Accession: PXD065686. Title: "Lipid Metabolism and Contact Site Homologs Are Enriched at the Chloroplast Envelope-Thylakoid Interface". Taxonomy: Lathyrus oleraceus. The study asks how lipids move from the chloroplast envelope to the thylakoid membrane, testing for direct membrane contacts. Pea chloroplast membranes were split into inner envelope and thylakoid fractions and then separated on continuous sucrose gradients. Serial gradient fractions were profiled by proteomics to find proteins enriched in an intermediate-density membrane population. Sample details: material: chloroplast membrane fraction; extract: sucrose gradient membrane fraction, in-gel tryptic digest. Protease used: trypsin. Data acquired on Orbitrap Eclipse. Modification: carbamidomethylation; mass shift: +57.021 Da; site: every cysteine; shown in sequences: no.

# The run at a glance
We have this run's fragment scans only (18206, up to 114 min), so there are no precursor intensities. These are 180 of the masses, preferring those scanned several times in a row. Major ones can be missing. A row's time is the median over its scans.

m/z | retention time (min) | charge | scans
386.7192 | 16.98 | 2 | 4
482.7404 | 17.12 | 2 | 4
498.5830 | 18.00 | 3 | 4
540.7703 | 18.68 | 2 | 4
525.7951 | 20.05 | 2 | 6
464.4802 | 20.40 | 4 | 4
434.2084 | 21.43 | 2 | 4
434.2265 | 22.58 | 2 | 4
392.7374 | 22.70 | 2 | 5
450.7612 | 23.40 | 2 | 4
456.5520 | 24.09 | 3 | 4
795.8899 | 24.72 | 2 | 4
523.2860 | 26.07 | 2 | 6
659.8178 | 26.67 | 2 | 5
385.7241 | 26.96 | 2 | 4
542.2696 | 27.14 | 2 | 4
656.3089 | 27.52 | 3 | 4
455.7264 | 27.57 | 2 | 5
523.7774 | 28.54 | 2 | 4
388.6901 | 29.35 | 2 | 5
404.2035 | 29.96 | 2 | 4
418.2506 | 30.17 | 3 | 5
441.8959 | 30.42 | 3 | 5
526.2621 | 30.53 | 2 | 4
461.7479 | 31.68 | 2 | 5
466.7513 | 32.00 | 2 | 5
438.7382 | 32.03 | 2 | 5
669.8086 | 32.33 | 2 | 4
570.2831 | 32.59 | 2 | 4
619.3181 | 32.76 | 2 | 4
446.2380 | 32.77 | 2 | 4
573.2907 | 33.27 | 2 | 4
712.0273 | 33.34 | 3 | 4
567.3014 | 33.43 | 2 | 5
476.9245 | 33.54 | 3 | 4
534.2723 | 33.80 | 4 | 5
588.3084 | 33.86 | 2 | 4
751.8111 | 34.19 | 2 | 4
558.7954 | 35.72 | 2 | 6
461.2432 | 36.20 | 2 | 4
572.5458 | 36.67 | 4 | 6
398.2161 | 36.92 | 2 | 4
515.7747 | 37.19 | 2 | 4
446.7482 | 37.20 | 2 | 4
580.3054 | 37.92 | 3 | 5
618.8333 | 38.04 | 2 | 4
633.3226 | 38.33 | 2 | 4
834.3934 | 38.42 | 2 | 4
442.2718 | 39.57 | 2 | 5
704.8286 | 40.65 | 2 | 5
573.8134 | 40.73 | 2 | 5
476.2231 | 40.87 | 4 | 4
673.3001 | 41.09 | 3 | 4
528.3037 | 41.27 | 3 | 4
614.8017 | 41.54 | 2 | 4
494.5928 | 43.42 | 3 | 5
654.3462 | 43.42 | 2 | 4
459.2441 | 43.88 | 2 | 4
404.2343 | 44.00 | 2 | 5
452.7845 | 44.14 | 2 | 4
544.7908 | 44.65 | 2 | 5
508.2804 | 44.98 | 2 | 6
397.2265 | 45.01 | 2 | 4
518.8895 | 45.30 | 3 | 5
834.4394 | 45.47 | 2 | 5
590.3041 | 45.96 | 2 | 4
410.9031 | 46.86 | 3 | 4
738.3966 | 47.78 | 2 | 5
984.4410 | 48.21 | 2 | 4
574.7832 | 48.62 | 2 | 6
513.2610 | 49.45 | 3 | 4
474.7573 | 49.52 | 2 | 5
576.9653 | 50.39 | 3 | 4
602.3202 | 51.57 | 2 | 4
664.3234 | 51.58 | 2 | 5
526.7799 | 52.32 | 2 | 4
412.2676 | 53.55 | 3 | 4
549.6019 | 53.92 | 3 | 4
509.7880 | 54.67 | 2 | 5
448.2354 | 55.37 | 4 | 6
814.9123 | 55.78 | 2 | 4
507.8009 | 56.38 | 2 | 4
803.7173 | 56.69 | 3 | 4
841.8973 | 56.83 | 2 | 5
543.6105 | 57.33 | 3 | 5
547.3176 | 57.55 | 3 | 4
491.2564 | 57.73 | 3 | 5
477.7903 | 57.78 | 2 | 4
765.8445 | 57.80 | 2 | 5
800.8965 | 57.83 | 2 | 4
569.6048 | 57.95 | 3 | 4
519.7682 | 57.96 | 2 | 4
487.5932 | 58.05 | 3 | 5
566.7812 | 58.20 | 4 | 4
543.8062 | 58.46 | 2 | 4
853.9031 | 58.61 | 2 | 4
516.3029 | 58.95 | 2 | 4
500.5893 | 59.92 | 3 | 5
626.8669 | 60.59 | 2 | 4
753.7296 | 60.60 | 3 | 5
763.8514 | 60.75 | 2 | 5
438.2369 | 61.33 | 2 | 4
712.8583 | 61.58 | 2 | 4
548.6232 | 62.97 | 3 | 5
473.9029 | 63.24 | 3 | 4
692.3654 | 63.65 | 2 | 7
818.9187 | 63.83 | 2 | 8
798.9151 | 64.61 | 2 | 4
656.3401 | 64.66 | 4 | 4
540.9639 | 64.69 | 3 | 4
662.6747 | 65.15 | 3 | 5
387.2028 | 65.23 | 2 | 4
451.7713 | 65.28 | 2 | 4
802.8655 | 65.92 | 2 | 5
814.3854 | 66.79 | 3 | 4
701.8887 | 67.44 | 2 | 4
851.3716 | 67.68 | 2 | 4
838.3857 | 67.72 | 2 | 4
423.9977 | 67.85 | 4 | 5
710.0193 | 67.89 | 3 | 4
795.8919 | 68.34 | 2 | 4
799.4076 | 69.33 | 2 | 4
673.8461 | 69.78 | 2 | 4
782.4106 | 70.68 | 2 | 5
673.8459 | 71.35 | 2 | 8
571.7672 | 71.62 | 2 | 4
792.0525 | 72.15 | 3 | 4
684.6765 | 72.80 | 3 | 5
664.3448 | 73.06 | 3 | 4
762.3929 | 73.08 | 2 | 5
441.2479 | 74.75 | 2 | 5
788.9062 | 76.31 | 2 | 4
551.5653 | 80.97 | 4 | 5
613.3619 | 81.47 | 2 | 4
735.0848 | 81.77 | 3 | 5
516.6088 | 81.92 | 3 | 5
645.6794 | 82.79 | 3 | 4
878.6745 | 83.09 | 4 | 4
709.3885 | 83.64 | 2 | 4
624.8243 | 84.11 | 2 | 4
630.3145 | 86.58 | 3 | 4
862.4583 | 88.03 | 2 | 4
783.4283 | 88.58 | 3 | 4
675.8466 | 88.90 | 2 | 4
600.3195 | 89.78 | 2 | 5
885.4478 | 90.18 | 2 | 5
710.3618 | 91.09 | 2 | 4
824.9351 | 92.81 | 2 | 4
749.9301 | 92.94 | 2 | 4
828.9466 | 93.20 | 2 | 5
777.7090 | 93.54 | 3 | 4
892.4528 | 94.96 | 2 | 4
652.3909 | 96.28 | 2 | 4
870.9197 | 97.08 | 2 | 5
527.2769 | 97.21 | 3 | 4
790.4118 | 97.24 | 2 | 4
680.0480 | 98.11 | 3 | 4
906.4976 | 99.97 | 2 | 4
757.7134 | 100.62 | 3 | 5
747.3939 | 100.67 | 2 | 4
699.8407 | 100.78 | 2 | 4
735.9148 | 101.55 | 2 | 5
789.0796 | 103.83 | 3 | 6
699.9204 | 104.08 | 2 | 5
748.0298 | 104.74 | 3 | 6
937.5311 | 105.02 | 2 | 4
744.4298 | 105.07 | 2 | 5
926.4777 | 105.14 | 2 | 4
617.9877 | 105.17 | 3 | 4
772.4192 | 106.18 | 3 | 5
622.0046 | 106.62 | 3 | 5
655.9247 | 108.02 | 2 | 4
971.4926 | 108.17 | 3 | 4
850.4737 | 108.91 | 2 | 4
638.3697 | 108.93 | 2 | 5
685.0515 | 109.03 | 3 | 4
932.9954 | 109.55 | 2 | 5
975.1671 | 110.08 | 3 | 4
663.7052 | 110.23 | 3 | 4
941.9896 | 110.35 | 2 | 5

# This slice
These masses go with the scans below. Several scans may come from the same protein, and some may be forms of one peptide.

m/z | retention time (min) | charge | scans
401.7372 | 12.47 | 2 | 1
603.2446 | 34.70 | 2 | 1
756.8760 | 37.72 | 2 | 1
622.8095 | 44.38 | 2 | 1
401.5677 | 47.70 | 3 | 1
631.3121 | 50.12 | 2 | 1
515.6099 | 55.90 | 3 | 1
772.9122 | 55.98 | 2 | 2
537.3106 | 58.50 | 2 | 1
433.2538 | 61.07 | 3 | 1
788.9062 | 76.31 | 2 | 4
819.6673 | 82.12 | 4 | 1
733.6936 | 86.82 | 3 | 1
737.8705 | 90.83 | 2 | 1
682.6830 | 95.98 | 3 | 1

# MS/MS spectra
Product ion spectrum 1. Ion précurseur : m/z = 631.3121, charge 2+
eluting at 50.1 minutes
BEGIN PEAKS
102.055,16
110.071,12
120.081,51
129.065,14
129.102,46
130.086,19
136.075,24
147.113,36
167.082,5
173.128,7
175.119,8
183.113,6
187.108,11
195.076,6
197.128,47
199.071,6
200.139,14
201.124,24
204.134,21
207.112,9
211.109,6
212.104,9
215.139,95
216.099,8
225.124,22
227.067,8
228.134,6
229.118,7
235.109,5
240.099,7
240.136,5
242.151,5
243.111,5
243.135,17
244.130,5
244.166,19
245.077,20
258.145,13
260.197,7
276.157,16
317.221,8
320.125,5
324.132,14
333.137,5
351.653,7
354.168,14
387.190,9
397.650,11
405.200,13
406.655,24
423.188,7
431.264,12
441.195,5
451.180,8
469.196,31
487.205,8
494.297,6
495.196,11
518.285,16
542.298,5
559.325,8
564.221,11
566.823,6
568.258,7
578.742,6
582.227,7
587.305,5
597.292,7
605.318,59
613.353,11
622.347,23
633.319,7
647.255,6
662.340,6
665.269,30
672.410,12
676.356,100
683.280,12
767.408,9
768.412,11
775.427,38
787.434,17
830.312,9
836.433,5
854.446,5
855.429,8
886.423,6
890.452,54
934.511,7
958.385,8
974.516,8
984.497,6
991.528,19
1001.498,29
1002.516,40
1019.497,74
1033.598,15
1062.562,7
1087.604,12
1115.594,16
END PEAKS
Ranking:
1. EIEDVASLEEK - firm, 99%
Protein: ARP2/3 actin-organizing complex subunit Arc5 (KIW84_072475, A0A9D4VLC6)
Labelled peaks:
m/z 102.055: a1
m/z 129.102: y1-H2O
m/z 130.086: y1-NH3
m/z 147.113: y1
m/z 173.128: internal SL-CO
m/z 183.113: internal SL-H2O
m/z 201.124: internal SL
m/z 215.139: a2
m/z 225.124: b2-H2O
m/z 227.067: internal ED-H2O
m/z 243.135: b2
m/z 245.077: internal ED
m/z 258.145: y2-H2O
m/z 276.157: y2
m/z 354.168: b3-H2O
m/z 387.190: y3-H2O
m/z 405.200: y3
m/z 469.196: b4-H2O
m/z 487.205: b4
m/z 518.285: y4
m/z 587.305: y5-H2O
m/z 605.318: y5
m/z 676.356: y6
m/z 775.427: y7
m/z 890.452: y8
m/z 1019.497: y9
Probably mixed in: HGENGSTM(ox)AGFDIQNIGK (3+, m/z 631.29): y2 204.134, y3 317.221, b3 324.132, y4 431.264, b5 495.196, y5 559.325, b6 582.227, y6 672.410, b7 683.280, y7 787.434, b8 830.312, y9 991.528, y10 1062.562

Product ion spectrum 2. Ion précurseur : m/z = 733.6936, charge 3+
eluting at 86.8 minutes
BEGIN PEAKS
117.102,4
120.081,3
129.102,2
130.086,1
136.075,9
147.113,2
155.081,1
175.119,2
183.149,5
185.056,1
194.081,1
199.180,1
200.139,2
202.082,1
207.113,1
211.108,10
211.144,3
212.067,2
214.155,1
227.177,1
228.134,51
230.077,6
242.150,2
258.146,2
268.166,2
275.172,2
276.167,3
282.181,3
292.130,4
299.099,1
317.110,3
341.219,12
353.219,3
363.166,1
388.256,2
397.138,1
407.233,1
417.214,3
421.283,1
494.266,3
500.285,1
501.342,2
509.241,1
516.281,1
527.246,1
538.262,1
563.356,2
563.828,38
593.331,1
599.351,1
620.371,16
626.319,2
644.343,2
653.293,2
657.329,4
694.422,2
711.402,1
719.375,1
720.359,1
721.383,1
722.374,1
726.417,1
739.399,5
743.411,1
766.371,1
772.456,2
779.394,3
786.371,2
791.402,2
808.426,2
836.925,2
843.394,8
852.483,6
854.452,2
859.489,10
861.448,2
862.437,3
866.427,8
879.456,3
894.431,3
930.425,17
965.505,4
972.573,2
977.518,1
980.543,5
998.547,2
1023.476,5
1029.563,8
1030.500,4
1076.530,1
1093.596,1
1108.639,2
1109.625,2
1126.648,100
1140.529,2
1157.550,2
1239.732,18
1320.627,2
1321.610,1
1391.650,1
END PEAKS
Ranking:
1. DNSPLPIAAYQVSGEYSM(ox)IK - firm, 99%
Protein: Delta-aminolevulinic acid dehydratase, chloroplastic (HEMB, P30124)
Labelled peaks:
m/z 129.102: y1-H2O
m/z 130.086: y1-NH3
m/z 136.075: imm Y
m/z 147.113: y1
m/z 202.082: a2
m/z 212.067: b2-H2O
m/z 230.077: b2
m/z 299.099: b3-H2O
m/z 317.110: b3
m/z 397.138: b4-NH3
m/z 407.233: y3
m/z 494.266: y4
m/z 509.241: b5-H2O
m/z 527.246: b5
m/z 593.331: y5-CH4SO
m/z 657.329: y5
m/z 719.375: b7-H2O
m/z 720.359: b7-NH3
m/z 722.374: y6-CH4SO
m/z 779.394: y14-H2O(2+)
m/z 786.371: y6
m/z 791.402: b8-NH3
m/z 808.426: b8
m/z 836.925: y15(2+)
m/z 843.394: y7
m/z 861.448: b9-H2O
m/z 862.437: b9-NH3
m/z 866.427: y8-CH4SO
m/z 879.456: b9
m/z 930.425: y8
m/z 1140.529: y10-NH3
m/z 1157.550: y10
m/z 1320.627: y11
m/z 1391.650: y12

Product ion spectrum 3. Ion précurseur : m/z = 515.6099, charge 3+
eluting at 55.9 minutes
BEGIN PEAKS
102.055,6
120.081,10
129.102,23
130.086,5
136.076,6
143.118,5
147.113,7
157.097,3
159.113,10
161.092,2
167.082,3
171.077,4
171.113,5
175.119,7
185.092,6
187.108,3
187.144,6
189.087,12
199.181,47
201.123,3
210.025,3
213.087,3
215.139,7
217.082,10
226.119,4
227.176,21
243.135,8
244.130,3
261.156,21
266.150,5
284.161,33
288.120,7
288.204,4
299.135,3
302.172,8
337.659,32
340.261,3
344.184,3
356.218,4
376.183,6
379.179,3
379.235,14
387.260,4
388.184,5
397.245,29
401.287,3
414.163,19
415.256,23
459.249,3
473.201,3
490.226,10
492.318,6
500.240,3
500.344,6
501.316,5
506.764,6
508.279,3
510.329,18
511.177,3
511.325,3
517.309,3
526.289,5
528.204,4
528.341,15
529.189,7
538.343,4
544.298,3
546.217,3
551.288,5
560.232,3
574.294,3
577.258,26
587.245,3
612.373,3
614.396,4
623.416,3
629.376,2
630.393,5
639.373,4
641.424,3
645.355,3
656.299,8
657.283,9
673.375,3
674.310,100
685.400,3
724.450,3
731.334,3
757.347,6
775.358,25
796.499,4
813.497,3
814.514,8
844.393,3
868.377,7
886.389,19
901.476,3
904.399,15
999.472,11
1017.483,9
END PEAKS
Ranking:
1. IISTIIETPSNDNK - firm, 99%
Protein: Uncharacterized protein (KIW84_013052, A0A9D5GXH4)
Labelled peaks:
m/z 102.055: imm E
m/z 129.102: y1-H2O
m/z 130.086: y1-NH3
m/z 147.113: y1
m/z 157.097: internal PS-CO
m/z 161.092: internal ST-CO
m/z 167.082: internal PS-H2O
m/z 171.077: internal ST-H2O
m/z 185.092: internal PS
m/z 187.144: internal TI-CO
m/z 189.087: internal ST
m/z 199.181: a2
m/z 201.123: internal IS
m/z 215.139: internal TI
m/z 227.176: b2
m/z 243.135: internal IE
m/z 244.130: y2-NH3
m/z 261.156: y2
m/z 284.161: internal IST-H2O
m/z 299.135: internal PSN
m/z 302.172: internal IST
m/z 337.659: y6(2+)
m/z 344.184: internal IET
m/z 356.218: internal IIE
m/z 376.183: y3
m/z 379.179: y7-H2O(2+)
m/z 387.260: a4
m/z 388.184: y7(2+)
m/z 397.245: b4-H2O
m/z 414.163: internal PSND
m/z 415.256: b4
m/z 473.201: y4-NH3
m/z 490.226: y4
m/z 500.240: y9-H2O(2+)
m/z 500.344: a5
m/z 510.329: b5-H2O
m/z 528.204: internal PSNDN
m/z 528.341: b5
m/z 560.232: y5-NH3
m/z 577.258: y5
m/z 623.416: b6-H2O
m/z 641.424: b6
m/z 656.299: y6-H2O
m/z 657.283: y6-NH3
m/z 674.310: y6
m/z 757.347: y7-H2O
m/z 775.358: y7
m/z 886.389: y8-H2O
m/z 904.399: y8
m/z 999.472: y9-H2O
m/z 1017.483: y9

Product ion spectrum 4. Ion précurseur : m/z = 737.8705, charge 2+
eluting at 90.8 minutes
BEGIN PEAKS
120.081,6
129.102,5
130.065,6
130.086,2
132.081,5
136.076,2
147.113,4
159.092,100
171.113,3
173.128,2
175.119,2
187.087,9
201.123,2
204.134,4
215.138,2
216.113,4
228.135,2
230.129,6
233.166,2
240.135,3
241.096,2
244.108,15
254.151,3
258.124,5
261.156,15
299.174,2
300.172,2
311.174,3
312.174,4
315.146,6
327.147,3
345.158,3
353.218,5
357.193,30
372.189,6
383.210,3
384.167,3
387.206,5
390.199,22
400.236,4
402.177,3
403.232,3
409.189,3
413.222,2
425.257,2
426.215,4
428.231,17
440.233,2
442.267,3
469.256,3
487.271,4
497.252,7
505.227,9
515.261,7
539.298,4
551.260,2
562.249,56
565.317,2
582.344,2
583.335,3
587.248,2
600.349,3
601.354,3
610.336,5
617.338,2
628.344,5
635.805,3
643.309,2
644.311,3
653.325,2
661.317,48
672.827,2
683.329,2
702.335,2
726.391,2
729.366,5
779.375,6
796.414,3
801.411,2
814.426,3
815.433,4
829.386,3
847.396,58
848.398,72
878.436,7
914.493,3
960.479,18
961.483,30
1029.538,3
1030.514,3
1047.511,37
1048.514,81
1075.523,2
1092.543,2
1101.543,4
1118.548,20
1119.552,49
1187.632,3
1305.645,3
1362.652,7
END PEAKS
Ranking:
1. LGWASLWVGDEGGK - firm, 99%
Protein: Outer envelope pore protein 37, chloroplastic (OEP37, Q4LDF9)
Labelled peaks:
m/z 129.102: y1-H2O
m/z 130.086: y1-NH3
m/z 147.113: y1
m/z 159.092: imm W
m/z 171.113: b2
m/z 173.128: internal SL-CO
m/z 201.123: internal SL
m/z 204.134: y2
m/z 216.113: internal GW-CO
m/z 230.129: internal WA-CO
m/z 244.108: internal GW
m/z 258.124: internal WA
m/z 261.156: y3
m/z 300.172: internal LW
m/z 315.146: internal GWA
m/z 327.147: internal WAS-H2O
m/z 345.158: internal WAS
m/z 357.193: b3
m/z 372.189: y4-H2O
m/z 387.206: internal SLW
m/z 390.199: y4
m/z 400.236: a4
m/z 402.177: internal GWAS
m/z 428.231: b4
m/z 487.271: a5
m/z 497.252: b5-H2O
m/z 505.227: y5
m/z 515.261: b5
m/z 551.260: y11-NH3(2+)
m/z 562.249: y6
m/z 600.349: a6
m/z 610.336: b6-H2O
m/z 628.344: b6
m/z 643.309: y7-H2O
m/z 644.311: y12-NH3(2+)
m/z 661.317: y7
m/z 796.414: b7-H2O
m/z 814.426: b7
m/z 829.386: y8-H2O
m/z 847.396: y8
m/z 960.479: y9
m/z 1047.511: y10
m/z 1118.548: y11

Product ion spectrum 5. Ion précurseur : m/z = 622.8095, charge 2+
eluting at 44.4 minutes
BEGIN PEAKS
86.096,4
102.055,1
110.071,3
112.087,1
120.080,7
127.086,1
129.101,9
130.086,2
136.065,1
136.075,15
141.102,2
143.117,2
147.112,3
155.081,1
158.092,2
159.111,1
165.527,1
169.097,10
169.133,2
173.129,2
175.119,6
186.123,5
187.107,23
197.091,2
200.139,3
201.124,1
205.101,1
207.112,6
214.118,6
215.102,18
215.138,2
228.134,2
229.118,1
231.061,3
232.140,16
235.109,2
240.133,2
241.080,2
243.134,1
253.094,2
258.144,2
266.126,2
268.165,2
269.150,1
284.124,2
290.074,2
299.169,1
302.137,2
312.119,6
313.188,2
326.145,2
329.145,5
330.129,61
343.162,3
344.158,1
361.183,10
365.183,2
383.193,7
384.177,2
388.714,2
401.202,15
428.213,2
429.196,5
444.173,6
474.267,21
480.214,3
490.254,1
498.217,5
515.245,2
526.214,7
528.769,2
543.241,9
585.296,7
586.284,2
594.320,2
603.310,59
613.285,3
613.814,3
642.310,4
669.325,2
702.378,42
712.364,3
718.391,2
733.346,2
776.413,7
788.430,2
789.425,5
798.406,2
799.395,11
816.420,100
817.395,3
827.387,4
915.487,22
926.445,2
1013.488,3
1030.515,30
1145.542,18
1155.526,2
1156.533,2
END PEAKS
Ranking:
1. VDDVNVELEGR - firm, 99%
Protein: SufE-like protein 1 (KIW84_061328, A0A9D4W3X6)
Labelled peaks:
m/z 86.096: imm L/I
m/z 102.055: imm E
m/z 112.087: imm R-NH3
m/z 158.092: y1-NH3
m/z 175.119: y1
m/z 186.123: internal VN-CO
m/z 187.107: a2
m/z 197.091: b2-H2O
m/z 201.124: internal VE-CO
m/z 214.118: internal VN
m/z 215.102: b2
m/z 215.138: internal EL-CO
m/z 229.118: internal VE
m/z 231.061: internal DD
m/z 232.140: y2
m/z 243.134: internal EL
m/z 302.137: a3
m/z 312.119: b3-H2O
m/z 313.188: internal VNV
m/z 329.145: internal DVN
m/z 330.129: b3
m/z 343.162: internal NVE
m/z 344.158: y3-NH3
m/z 361.183: y3
m/z 401.202: a4
m/z 428.213: internal DVNV
m/z 429.196: b4
m/z 444.173: internal DDVN
m/z 474.267: y4
m/z 515.245: a5
m/z 526.214: b5-NH3
m/z 543.241: b5
m/z 585.296: y5-H2O
m/z 586.284: y5-NH3
m/z 603.310: y5
m/z 642.310: b6
m/z 702.378: y6
m/z 798.406: y7-H2O
m/z 799.395: y7-NH3
m/z 816.420: y7
m/z 915.487: y8
m/z 1030.515: y9
m/z 1145.542: y10

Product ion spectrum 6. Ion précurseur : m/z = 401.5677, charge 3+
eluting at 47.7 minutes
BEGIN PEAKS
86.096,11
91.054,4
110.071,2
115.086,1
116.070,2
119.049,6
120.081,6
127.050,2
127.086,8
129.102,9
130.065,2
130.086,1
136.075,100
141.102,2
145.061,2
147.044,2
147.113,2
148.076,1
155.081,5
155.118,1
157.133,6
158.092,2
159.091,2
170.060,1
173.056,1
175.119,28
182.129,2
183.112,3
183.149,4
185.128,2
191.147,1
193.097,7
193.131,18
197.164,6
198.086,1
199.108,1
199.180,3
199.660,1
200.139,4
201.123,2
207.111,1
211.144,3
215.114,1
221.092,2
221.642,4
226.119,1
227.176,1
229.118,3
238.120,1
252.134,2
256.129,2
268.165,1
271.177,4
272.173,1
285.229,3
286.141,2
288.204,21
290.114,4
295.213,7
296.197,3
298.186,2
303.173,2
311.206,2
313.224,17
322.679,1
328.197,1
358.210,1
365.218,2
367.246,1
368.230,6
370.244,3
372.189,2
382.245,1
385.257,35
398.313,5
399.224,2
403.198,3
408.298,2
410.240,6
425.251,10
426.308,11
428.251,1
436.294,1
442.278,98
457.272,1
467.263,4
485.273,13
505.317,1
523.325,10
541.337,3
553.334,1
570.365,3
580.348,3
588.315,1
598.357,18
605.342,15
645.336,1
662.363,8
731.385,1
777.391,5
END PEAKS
Ranking:
1. KAIIN(deam)GYGPLR - firm, 99%
Protein: Omega-6 fatty acid desaturase (KIW84_040250, A0A9D4X867)
Labelled peaks:
m/z 86.096: imm L/I
m/z 127.086: internal GP-CO
m/z 136.075: imm Y
m/z 145.061: internal N(deam)G-CO
m/z 155.081: internal GP
m/z 157.133: internal AI-CO
m/z 158.092: y1-NH3
m/z 173.056: internal N(deam)G
m/z 175.119: y1
m/z 182.129: b2-H2O
m/z 183.112: b2-NH3
m/z 183.149: internal PL-CO
m/z 185.128: internal AI
m/z 193.097: internal GY-CO
m/z 193.131: y3(2+)
m/z 199.180: internal II-CO
m/z 200.139: b2
m/z 201.123: internal IN(deam)-CO
m/z 211.144: internal PL
m/z 221.092: internal GY
m/z 221.642: y4(2+)
m/z 227.176: internal II
m/z 229.118: internal IN(deam)
m/z 268.165: internal GPL
m/z 271.177: y2-NH3
m/z 285.229: a3
m/z 286.141: internal IN(deam)G
m/z 288.204: y2
m/z 295.213: b3-H2O
m/z 296.197: b3-NH3
m/z 303.173: y5(2+)
m/z 313.224: b3
m/z 367.246: y3-H2O
m/z 368.230: y3-NH3
m/z 385.257: y3
m/z 398.313: a4
m/z 399.224: internal IIN(deam)G
m/z 408.298: b4-H2O
m/z 425.251: y4-NH3
m/z 426.308: b4
m/z 442.278: y4
m/z 523.325: b5-H2O
m/z 541.337: b5
m/z 570.365: a6
m/z 580.348: b6-H2O
m/z 588.315: y5-NH3
m/z 598.357: b6
m/z 605.342: y5
m/z 645.336: y6-NH3
m/z 662.363: y6
m/z 777.391: y7

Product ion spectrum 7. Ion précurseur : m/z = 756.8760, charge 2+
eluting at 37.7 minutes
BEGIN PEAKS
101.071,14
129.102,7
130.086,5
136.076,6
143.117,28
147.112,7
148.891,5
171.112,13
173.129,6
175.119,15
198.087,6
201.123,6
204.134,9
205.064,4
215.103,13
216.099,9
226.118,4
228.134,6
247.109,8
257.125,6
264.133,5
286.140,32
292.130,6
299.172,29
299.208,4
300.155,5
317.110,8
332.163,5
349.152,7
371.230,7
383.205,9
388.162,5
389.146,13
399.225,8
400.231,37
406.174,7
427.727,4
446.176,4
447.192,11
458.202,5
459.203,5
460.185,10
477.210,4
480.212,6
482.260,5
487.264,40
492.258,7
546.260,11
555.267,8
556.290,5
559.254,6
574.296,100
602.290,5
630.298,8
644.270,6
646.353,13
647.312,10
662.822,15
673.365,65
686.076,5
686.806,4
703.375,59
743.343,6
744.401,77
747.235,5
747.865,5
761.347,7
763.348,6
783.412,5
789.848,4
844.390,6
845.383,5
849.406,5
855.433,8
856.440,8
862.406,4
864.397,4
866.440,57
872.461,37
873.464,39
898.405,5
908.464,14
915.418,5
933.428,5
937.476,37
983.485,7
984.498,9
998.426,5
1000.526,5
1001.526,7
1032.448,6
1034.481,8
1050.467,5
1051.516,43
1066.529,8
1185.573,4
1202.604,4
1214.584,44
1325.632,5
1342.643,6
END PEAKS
Ranking:
1. AVQYNAYGGGSNALK - firm, 99%
Protein: Enoyl reductase (ER) domain-containing protein (KIW84_034681, A0A9D4XZ89)
Labelled peaks:
m/z 101.071: imm Q
m/z 129.102: y1-H2O
m/z 130.086: y1-NH3
m/z 136.076: imm Y
m/z 143.117: a2
m/z 147.112: y1
m/z 171.112: b2
m/z 292.130: internal AYG
m/z 299.172: b3
m/z 349.152: internal YNA
m/z 406.174: internal QYN
m/z 477.210: internal QYNA
m/z 559.254: b5-NH3
m/z 646.353: y7
m/z 647.312: b6
m/z 662.822: y13-H2O(2+)
m/z 703.375: y8
m/z 747.865: precursor-H2O(2+)
m/z 849.406: y9-NH3
m/z 866.440: y9
m/z 937.476: y10
m/z 1050.467: b11-H2O
m/z 1051.516: y11
m/z 1214.584: y12
m/z 1342.643: y13

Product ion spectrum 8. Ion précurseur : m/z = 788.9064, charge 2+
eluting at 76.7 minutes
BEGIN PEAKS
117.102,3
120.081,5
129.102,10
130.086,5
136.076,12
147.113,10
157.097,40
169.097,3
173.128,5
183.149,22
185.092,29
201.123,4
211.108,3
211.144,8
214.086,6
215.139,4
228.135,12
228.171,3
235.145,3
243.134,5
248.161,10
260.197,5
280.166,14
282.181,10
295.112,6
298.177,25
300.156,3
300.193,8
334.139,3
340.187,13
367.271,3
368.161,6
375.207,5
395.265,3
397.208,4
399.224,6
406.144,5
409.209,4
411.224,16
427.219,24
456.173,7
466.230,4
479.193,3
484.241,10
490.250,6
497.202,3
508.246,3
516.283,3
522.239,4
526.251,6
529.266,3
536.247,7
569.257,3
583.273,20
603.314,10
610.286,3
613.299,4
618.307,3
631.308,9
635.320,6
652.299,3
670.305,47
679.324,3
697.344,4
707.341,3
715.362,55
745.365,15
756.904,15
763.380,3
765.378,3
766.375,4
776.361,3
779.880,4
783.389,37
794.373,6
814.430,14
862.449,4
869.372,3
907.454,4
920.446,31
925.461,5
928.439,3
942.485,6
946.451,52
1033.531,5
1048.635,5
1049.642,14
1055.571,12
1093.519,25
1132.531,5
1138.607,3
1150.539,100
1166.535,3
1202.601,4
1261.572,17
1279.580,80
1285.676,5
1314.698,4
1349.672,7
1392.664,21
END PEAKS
Ranking:
1. VQFM(ox)LQVPQDDIK - firm, 99%
Protein: Outer envelope pore protein 37, chloroplastic (OEP37, Q4LDF9)
Labelled peaks:
m/z 120.081: imm F
m/z 129.102: y1-H2O
m/z 130.086: y1-NH3
m/z 147.113: y1
m/z 211.108: b2-NH3
m/z 228.135: b2
m/z 260.197: y2
m/z 375.207: b3
m/z 490.250: y4
m/z 522.239: b4
m/z 618.307: y5
m/z 635.320: b5
m/z 697.344: y6-H2O
m/z 715.362: y6
m/z 745.365: b6-H2O
m/z 756.904: precursor-CH4SO(2+)
m/z 763.380: b6
m/z 814.430: y7
m/z 862.449: b7
m/z 925.461: y8-NH3
m/z 942.485: y8
m/z 1055.571: y9
m/z 1138.607: y10-CH4SO
m/z 1202.601: b10
m/z 1285.676: y11-CH4SO
m/z 1349.672: y11
Probably mixed in: SPIEGFYLSGDYTK (2+, m/z 788.88): b2 185.092, y2 248.161, b3 298.177, y3 411.224, b4 427.219, b5 484.241, y4 526.251, y5 583.273, b6 631.308, y6 670.305, y7 783.389, b7 794.373, b8 907.454, y8 946.451, y9 1093.519, y10 1150.539, b11 1166.535, y11 1279.580, y12 1392.664

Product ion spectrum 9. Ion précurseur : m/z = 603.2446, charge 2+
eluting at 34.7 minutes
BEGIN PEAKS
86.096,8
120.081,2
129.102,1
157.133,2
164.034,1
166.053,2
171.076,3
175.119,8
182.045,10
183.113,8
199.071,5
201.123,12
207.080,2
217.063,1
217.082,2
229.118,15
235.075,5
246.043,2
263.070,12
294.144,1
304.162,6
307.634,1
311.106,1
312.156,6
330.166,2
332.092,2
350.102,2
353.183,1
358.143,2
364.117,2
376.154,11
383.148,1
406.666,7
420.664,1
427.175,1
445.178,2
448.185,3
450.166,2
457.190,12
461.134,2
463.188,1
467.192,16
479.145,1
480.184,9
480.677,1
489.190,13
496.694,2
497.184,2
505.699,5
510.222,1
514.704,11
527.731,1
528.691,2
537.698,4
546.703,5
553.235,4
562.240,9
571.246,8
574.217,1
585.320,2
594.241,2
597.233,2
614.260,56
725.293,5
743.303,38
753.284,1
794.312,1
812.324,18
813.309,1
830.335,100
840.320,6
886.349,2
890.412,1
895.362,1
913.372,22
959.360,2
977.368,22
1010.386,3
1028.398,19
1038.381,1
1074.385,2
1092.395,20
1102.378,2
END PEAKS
Ranking:
1. LDM(ox)SEYM(ox)ER - firm, 99%
Protein: Clp R domain-containing protein (KIW84_051826, A0A9D4WNG6)
Labelled peaks:
m/z 86.096: imm L/I
m/z 175.119: y1
m/z 199.071: internal SE-H2O
m/z 201.123: a2
m/z 207.080: internal M(ox)S-CO
m/z 217.063: internal M(ox)S-H2O
m/z 217.082: internal SE
m/z 229.118: b2
m/z 235.075: internal M(ox)S
m/z 263.070: internal DM(ox)
m/z 304.162: y2
m/z 307.634: y4(2+)
m/z 311.106: internal YM(ox)
m/z 312.156: b3-CH4SO
m/z 332.092: internal DM(ox)S-H2O
m/z 350.102: internal DM(ox)S
m/z 358.143: b3-H2O
m/z 364.117: internal M(ox)SE
m/z 376.154: b3
m/z 406.666: y6-H2O(2+)
m/z 445.178: b4-H2O
m/z 457.190: y7-CH4SO(2+)
m/z 463.188: b4
m/z 479.145: internal DM(ox)SE
m/z 480.184: y7-H2O(2+)
m/z 480.677: y7-NH3(2+)
m/z 489.190: y7(2+)
m/z 514.704: y8-CH4SO(2+)
m/z 537.698: y8-H2O(2+)
m/z 546.703: y8(2+)
m/z 571.246: precursor-CH4SO(2+)
m/z 574.217: b5-H2O
m/z 594.241: precursor-H2O(2+)
m/z 597.233: y4-NH3
m/z 614.260: y4
m/z 725.293: y5-H2O
m/z 743.303: y5
m/z 812.324: y6-H2O
m/z 813.309: y6-NH3
m/z 830.335: y6
m/z 913.372: y7-CH4SO
m/z 959.360: y7-H2O
m/z 977.368: y7
m/z 1028.398: y8-CH4SO
m/z 1074.385: y8-H2O
m/z 1092.395: y8

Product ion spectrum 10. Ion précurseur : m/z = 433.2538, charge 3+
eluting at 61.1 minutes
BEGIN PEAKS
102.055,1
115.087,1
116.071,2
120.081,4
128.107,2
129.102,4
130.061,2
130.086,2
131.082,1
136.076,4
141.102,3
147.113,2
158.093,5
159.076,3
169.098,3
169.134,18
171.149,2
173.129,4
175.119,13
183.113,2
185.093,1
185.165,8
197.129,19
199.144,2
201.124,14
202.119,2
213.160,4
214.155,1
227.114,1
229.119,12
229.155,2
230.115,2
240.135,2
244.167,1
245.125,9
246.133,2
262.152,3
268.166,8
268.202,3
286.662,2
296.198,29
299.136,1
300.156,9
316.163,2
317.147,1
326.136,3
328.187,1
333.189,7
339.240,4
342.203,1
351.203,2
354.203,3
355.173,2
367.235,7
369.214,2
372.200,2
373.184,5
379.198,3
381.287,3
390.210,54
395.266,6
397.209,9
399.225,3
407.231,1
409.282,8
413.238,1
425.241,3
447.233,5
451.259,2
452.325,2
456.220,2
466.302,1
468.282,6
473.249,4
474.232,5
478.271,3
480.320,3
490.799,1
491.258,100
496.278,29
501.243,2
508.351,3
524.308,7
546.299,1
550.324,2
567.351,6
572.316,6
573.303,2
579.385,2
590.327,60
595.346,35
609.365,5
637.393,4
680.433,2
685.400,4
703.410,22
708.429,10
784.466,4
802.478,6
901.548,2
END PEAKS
Ranking:
1. VEAPVVIVTGASR - firm, 99%
Protein: 3-oxoacyl-[acyl-carrier-protein] reductase (KIW84_052854, A0A9D5AFT2)
Labelled peaks:
m/z 102.055: imm E
m/z 131.082: internal TG-CO
m/z 141.102: internal AP-CO
m/z 158.093: y1-NH3
m/z 159.076: internal TG
m/z 169.098: internal AP
m/z 169.134: internal PV-CO
m/z 171.149: internal VV-CO
m/z 175.119: y1
m/z 185.165: internal VI-CO
m/z 197.129: internal PV
m/z 199.144: internal VV
m/z 201.124: a2
m/z 213.160: internal VI
m/z 229.119: b2
m/z 230.115: internal TGA
m/z 245.125: y2-NH3
m/z 246.133: y5(2+)
m/z 262.152: y2
m/z 268.166: internal APV
m/z 286.662: y6-H2O(2+)
m/z 296.198: internal PVV
m/z 300.156: b3
m/z 316.163: y3-NH3
m/z 317.147: internal TGAS
m/z 333.189: y3
m/z 367.235: internal APVV
m/z 369.214: a4
m/z 372.200: y4-H2O
m/z 373.184: y4-NH3
m/z 379.198: b4-H2O
m/z 390.210: y4
m/z 397.209: b4
m/z 409.282: internal PVVI
m/z 468.282: a5
m/z 473.249: y5-H2O
m/z 474.232: y5-NH3
m/z 478.271: b5-H2O
m/z 490.799: y10-H2O(2+)
m/z 491.258: y5
m/z 496.278: b5
m/z 508.351: internal PVVIV
m/z 567.351: a6
m/z 572.316: y6-H2O
m/z 573.303: y6-NH3
m/z 590.327: y6
m/z 595.346: b6
m/z 680.433: a7
m/z 685.400: y7-H2O
m/z 703.410: y7
m/z 708.429: b7
m/z 784.466: y8-H2O
m/z 802.478: y8
m/z 901.548: y9

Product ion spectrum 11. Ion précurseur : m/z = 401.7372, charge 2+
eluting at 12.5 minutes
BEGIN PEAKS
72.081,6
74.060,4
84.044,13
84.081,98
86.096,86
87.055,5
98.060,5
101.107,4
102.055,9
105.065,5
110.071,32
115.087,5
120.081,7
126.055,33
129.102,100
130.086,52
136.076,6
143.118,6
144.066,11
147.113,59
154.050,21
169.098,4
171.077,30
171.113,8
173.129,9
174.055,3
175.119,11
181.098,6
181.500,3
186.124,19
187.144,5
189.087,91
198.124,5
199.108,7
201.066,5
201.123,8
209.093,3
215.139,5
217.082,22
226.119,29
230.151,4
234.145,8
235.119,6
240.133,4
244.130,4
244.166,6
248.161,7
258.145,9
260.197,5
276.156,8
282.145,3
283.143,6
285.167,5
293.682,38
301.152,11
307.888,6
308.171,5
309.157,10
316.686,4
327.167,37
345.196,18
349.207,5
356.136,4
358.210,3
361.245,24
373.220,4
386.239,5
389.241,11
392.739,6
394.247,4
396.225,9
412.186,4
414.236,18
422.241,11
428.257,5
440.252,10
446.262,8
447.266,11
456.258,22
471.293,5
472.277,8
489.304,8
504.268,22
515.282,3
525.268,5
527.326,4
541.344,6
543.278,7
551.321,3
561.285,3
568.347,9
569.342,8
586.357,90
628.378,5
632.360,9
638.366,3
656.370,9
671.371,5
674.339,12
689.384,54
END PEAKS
Ranking:
1. LGKDIEK - firm, 99%
Protein: 3-oxoacyl-[acyl-carrier-protein] reductase (KIW84_052854, A0A9D5AFT2)
Labelled peaks:
m/z 84.044: imm E-H2O
m/z 84.081: imm K-NH3
m/z 86.096: imm L/I
m/z 101.107: imm K
m/z 102.055: imm E
m/z 129.102: y1-H2O
m/z 130.086: y1-NH3
m/z 143.118: a2
m/z 147.113: y1
m/z 171.113: b2
m/z 199.108: b4-NH3(2+)
m/z 258.145: y2-H2O
m/z 276.156: y2
m/z 301.152: internal GKD
m/z 308.171: y5-NH3(2+)
m/z 316.686: y5(2+)
m/z 345.196: y6(2+)
m/z 386.239: a4
m/z 389.241: y3
m/z 396.225: b4-H2O
m/z 414.236: b4
m/z 504.268: y4
m/z 527.326: b5
m/z 632.360: y5
m/z 656.370: b6
m/z 671.371: y6-H2O
m/z 689.384: y6

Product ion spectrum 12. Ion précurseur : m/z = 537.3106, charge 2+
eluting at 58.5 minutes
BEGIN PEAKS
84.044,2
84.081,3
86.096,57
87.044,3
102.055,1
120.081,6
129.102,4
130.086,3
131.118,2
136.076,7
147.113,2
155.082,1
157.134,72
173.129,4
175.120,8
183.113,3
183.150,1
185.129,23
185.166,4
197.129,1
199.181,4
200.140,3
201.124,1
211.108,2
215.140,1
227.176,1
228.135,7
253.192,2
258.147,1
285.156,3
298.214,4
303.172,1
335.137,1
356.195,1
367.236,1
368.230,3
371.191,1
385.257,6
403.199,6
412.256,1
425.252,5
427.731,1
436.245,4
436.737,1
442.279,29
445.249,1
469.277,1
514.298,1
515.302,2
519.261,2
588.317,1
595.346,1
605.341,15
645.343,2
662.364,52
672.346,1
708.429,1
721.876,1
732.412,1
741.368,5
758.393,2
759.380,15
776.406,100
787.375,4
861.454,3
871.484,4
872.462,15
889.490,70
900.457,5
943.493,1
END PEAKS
Relative to scan 6, the neutral mass is about 129.07 Da lighter. Shared peaks include scan 6's y1, y3, y4, y5, y5(2+) and y6. Moved by the same mass: scan 6's b5 to 412.256 (b4 here), b6 to 469.277 (b5 here).
Ranking:
1. AIINGYGPLR - firm, 99%
Protein: Omega-6 fatty acid desaturase (KIW84_040250, A0A9D4X867)
Labelled peaks:
m/z 86.096: imm L/I
m/z 136.076: imm Y
m/z 155.082: internal GP
m/z 157.134: a2
m/z 175.120: y1
m/z 185.129: b2
m/z 199.181: internal II-CO
m/z 200.140: internal IN-CO
m/z 227.176: internal II
m/z 228.135: internal IN
m/z 285.156: internal ING
m/z 298.214: b3
m/z 303.172: y5(2+)
m/z 335.137: internal NGY
m/z 368.230: y3-NH3
m/z 385.257: y3
m/z 412.256: b4
m/z 425.252: y4-NH3
m/z 436.737: y8-NH3(2+)
m/z 442.279: y4
m/z 445.249: y8(2+)
m/z 469.277: b5
m/z 588.317: y5-NH3
m/z 605.341: y5
m/z 645.343: y6-NH3
m/z 662.364: y6
m/z 759.380: y7-NH3
m/z 776.406: y7
m/z 872.462: y8-NH3
m/z 889.490: y8

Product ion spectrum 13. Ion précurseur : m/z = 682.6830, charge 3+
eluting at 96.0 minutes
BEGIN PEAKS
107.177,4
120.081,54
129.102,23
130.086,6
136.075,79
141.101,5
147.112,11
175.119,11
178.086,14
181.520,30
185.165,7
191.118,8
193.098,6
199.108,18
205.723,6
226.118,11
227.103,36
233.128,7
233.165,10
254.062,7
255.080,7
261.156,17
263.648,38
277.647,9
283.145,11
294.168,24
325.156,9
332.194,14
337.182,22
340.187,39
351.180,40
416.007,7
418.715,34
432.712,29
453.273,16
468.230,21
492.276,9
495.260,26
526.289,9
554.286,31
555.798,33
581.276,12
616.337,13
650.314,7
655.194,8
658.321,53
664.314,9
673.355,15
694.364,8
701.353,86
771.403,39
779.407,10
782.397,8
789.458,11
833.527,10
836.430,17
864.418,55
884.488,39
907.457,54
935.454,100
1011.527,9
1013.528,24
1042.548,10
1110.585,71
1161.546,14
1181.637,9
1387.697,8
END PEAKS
Ranking: no reliable match
Several fragments fit a peptide of similar m/z: RHPYFYAPELLYYANK (3+, m/z 682.35): y1 147.112, y2 261.156, b2 294.168, y3 332.194, y4 495.260, b4 554.286, y5 658.321, b5 701.353, y6 771.403, b6 864.418, y7 884.488, b7 935.454, y8 1013.528, y9 1110.585, b9 1161.546

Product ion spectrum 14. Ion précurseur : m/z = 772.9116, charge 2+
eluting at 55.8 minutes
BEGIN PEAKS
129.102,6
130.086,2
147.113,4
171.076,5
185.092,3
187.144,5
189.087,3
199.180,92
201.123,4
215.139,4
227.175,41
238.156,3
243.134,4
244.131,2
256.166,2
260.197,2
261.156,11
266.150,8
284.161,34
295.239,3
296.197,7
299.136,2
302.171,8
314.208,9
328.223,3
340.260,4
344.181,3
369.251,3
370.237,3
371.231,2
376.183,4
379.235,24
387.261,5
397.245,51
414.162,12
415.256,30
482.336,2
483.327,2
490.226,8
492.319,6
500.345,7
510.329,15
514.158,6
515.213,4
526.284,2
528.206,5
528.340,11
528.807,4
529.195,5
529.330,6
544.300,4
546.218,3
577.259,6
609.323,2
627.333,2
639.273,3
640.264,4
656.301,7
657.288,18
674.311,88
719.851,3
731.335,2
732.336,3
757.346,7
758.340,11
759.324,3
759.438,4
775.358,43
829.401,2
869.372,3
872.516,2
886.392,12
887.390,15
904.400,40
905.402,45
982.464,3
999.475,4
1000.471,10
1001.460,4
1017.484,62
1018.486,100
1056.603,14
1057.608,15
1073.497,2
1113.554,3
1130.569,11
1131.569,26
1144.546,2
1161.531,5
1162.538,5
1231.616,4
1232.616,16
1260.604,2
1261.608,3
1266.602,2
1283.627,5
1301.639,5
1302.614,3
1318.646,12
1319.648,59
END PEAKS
The same neutral mass as scan 3, at another charge and at about the same time. Shared peaks include scan 3's y2, y3, y4, y5, y6, y7, y8 and y9.
Ranking:
1. IISTIIETPSNDNK - firm, 99%
Protein: Uncharacterized protein (KIW84_013052, A0A9D5GXH4)
Labelled peaks:
m/z 129.102: y1-H2O
m/z 130.086: y1-NH3
m/z 147.113: y1
m/z 171.076: internal ST-H2O
m/z 185.092: internal PS
m/z 187.144: internal TI-CO
m/z 189.087: internal ST
m/z 199.180: a2
m/z 201.123: internal IS
m/z 215.139: internal TI
m/z 227.175: b2
m/z 243.134: internal IE
m/z 244.131: y2-NH3
m/z 261.156: y2
m/z 284.161: internal IST-H2O
m/z 296.197: b3-H2O
m/z 299.136: internal PSN
m/z 302.171: internal IST
m/z 314.208: b3
m/z 328.223: internal TII
m/z 344.181: internal IET
m/z 376.183: y3
m/z 387.261: a4
m/z 397.245: b4-H2O
m/z 414.162: internal PSND
m/z 415.256: b4
m/z 490.226: y4
m/z 500.345: a5
m/z 510.329: b5-H2O
m/z 528.206: internal PSNDN
m/z 528.340: b5
m/z 577.259: y5
m/z 656.301: y6-H2O
m/z 657.288: y6-NH3
m/z 674.311: y6
m/z 757.346: y7-H2O
m/z 775.358: y7
m/z 886.392: y8-H2O
m/z 904.400: y8
m/z 905.402: y8+i
m/z 999.475: y9-H2O
m/z 1017.484: y9
m/z 1130.569: y10
m/z 1231.616: y11
m/z 1318.646: y12

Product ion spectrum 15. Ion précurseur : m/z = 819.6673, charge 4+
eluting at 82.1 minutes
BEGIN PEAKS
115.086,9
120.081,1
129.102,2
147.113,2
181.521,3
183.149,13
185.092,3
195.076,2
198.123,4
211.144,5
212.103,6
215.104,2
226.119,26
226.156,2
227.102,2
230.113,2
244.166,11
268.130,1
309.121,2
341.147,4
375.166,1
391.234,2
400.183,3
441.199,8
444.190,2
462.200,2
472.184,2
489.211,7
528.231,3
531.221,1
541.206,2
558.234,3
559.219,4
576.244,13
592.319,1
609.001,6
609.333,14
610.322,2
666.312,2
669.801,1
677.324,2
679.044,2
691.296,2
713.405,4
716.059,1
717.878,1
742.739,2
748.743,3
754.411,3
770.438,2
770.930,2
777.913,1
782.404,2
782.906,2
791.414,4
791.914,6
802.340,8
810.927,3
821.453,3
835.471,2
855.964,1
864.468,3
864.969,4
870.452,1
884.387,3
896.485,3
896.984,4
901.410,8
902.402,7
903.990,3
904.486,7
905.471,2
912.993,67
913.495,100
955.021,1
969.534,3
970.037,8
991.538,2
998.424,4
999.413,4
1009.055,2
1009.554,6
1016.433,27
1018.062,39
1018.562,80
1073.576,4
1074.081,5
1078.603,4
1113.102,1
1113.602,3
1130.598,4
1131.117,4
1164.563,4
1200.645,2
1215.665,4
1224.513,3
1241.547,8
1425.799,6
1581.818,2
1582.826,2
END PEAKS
Ranking:
1. NPNYSPEVDPQPLPSTNPIHSRPIFSFPK - firm, 99%
Protein: Outer envelope pore protein 37, chloroplastic (OEP37, Q4LDF9)
Labelled peaks:
m/z 120.081: imm F
m/z 129.102: y1-H2O
m/z 147.113: y1
m/z 183.149: internal PL-CO
m/z 185.092: internal SP
m/z 195.076: b2-NH3
m/z 198.123: internal PQ-CO
m/z 211.144: internal PL
m/z 212.103: b2
m/z 215.104: internal VD
m/z 226.119: internal PQ
m/z 226.156: y2-H2O
m/z 227.102: internal PE
m/z 244.166: y2
m/z 309.121: b3-NH3
m/z 341.147: internal DPQ
m/z 375.166: internal PNY
m/z 391.234: y3
m/z 400.183: internal PSTN
m/z 441.199: internal PEVD
m/z 462.200: internal PNYS
m/z 472.184: b4-NH3
m/z 489.211: b4
m/z 558.234: b5-H2O
m/z 559.219: b5-NH3
m/z 576.244: b5
m/z 609.001: y16(3+)
m/z 610.322: internal PLPSTN
m/z 666.312: internal PEVDPQ
m/z 679.044: y18(3+)
m/z 713.405: y12(2+)
m/z 802.340: b7
m/z 835.471: y7
m/z 864.468: y15(2+)
m/z 864.969: y15(2+)+i
m/z 884.387: b8-NH3
m/z 901.410: b8
m/z 903.990: y16-H2O(2+)
m/z 904.486: y16-NH3(2+)
m/z 912.993: y16(2+)
m/z 913.495: y16(2+)+i
m/z 969.534: y17(2+)
m/z 998.424: b9-H2O
m/z 999.413: b9-NH3
m/z 1009.055: y18-H2O(2+)
m/z 1009.554: y18-NH3(2+)
m/z 1016.433: b9
m/z 1018.062: y18(2+)
m/z 1018.562: y18(2+)+i
m/z 1073.576: y19-NH3(2+)
m/z 1074.081: y19-NH3(2+)+i
m/z 1078.603: y9
m/z 1215.665: y10
m/z 1224.513: b11-NH3
m/z 1241.547: b11
m/z 1425.799: y12

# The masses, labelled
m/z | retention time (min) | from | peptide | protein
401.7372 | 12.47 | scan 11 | LGKDIEK | 3-oxoacyl-[acyl-carrier-protein] reductase (A0A9D5AFT2)
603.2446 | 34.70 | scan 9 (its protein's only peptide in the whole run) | LDM(ox)SEYM(ox)ER | Clp R domain-containing protein (A0A9D4WNG6) (rests on one peptide)
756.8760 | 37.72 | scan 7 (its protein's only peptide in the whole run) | AVQYNAYGGGSNALK | Enoyl reductase (ER) domain-containing protein (A0A9D4XZ89) (rests on one peptide)
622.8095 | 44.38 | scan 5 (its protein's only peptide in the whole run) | VDDVNVELEGR | SufE-like protein 1 (A0A9D4W3X6) (rests on one peptide)
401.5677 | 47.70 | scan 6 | KAIIN(deam)GYGPLR | Omega-6 fatty acid desaturase (A0A9D4X867)
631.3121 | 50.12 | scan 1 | EIEDVASLEEK | ARP2/3 actin-organizing complex subunit Arc5 (A0A9D4VLC6)
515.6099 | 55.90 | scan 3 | IISTIIETPSNDNK | Uncharacterized protein (A0A9D5GXH4)
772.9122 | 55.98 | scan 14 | IISTIIETPSNDNK | Uncharacterized protein (A0A9D5GXH4)
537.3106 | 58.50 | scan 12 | AIINGYGPLR | Omega-6 fatty acid desaturase (A0A9D4X867)
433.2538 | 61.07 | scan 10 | VEAPVVIVTGASR | 3-oxoacyl-[acyl-carrier-protein] reductase (A0A9D5AFT2)
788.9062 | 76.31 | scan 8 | VQFM(ox)LQVPQDDIK | OEP37
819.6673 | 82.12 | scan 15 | NPNYSPEVDPQPLPSTNPIHSRPIFSFPK | OEP37
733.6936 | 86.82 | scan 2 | DNSPLPIAAYQVSGEYSM(ox)IK | HEMB
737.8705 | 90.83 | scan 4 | LGWASLWVGDEGGK | OEP37
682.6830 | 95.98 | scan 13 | not assigned | -

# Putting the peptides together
- Scans 4, 8 and 15: 3 peptides of Outer envelope pore protein 37, chloroplastic (OEP37, Q4LDF9). These scans cover residues 7-35, 280-293 and 303-315 of its 329 residues.
- Scans 6 and 12: 2 peptides of Omega-6 fatty acid desaturase (KIW84_040250, A0A9D4X867). These scans cover residues 337-347 of its 545 residues.
- Scans 10 and 11: 2 peptides of 3-oxoacyl-[acyl-carrier-protein] reductase (KIW84_052854, A0A9D5AFT2). These scans cover residues 75-87 and 268-274 of its 320 residues.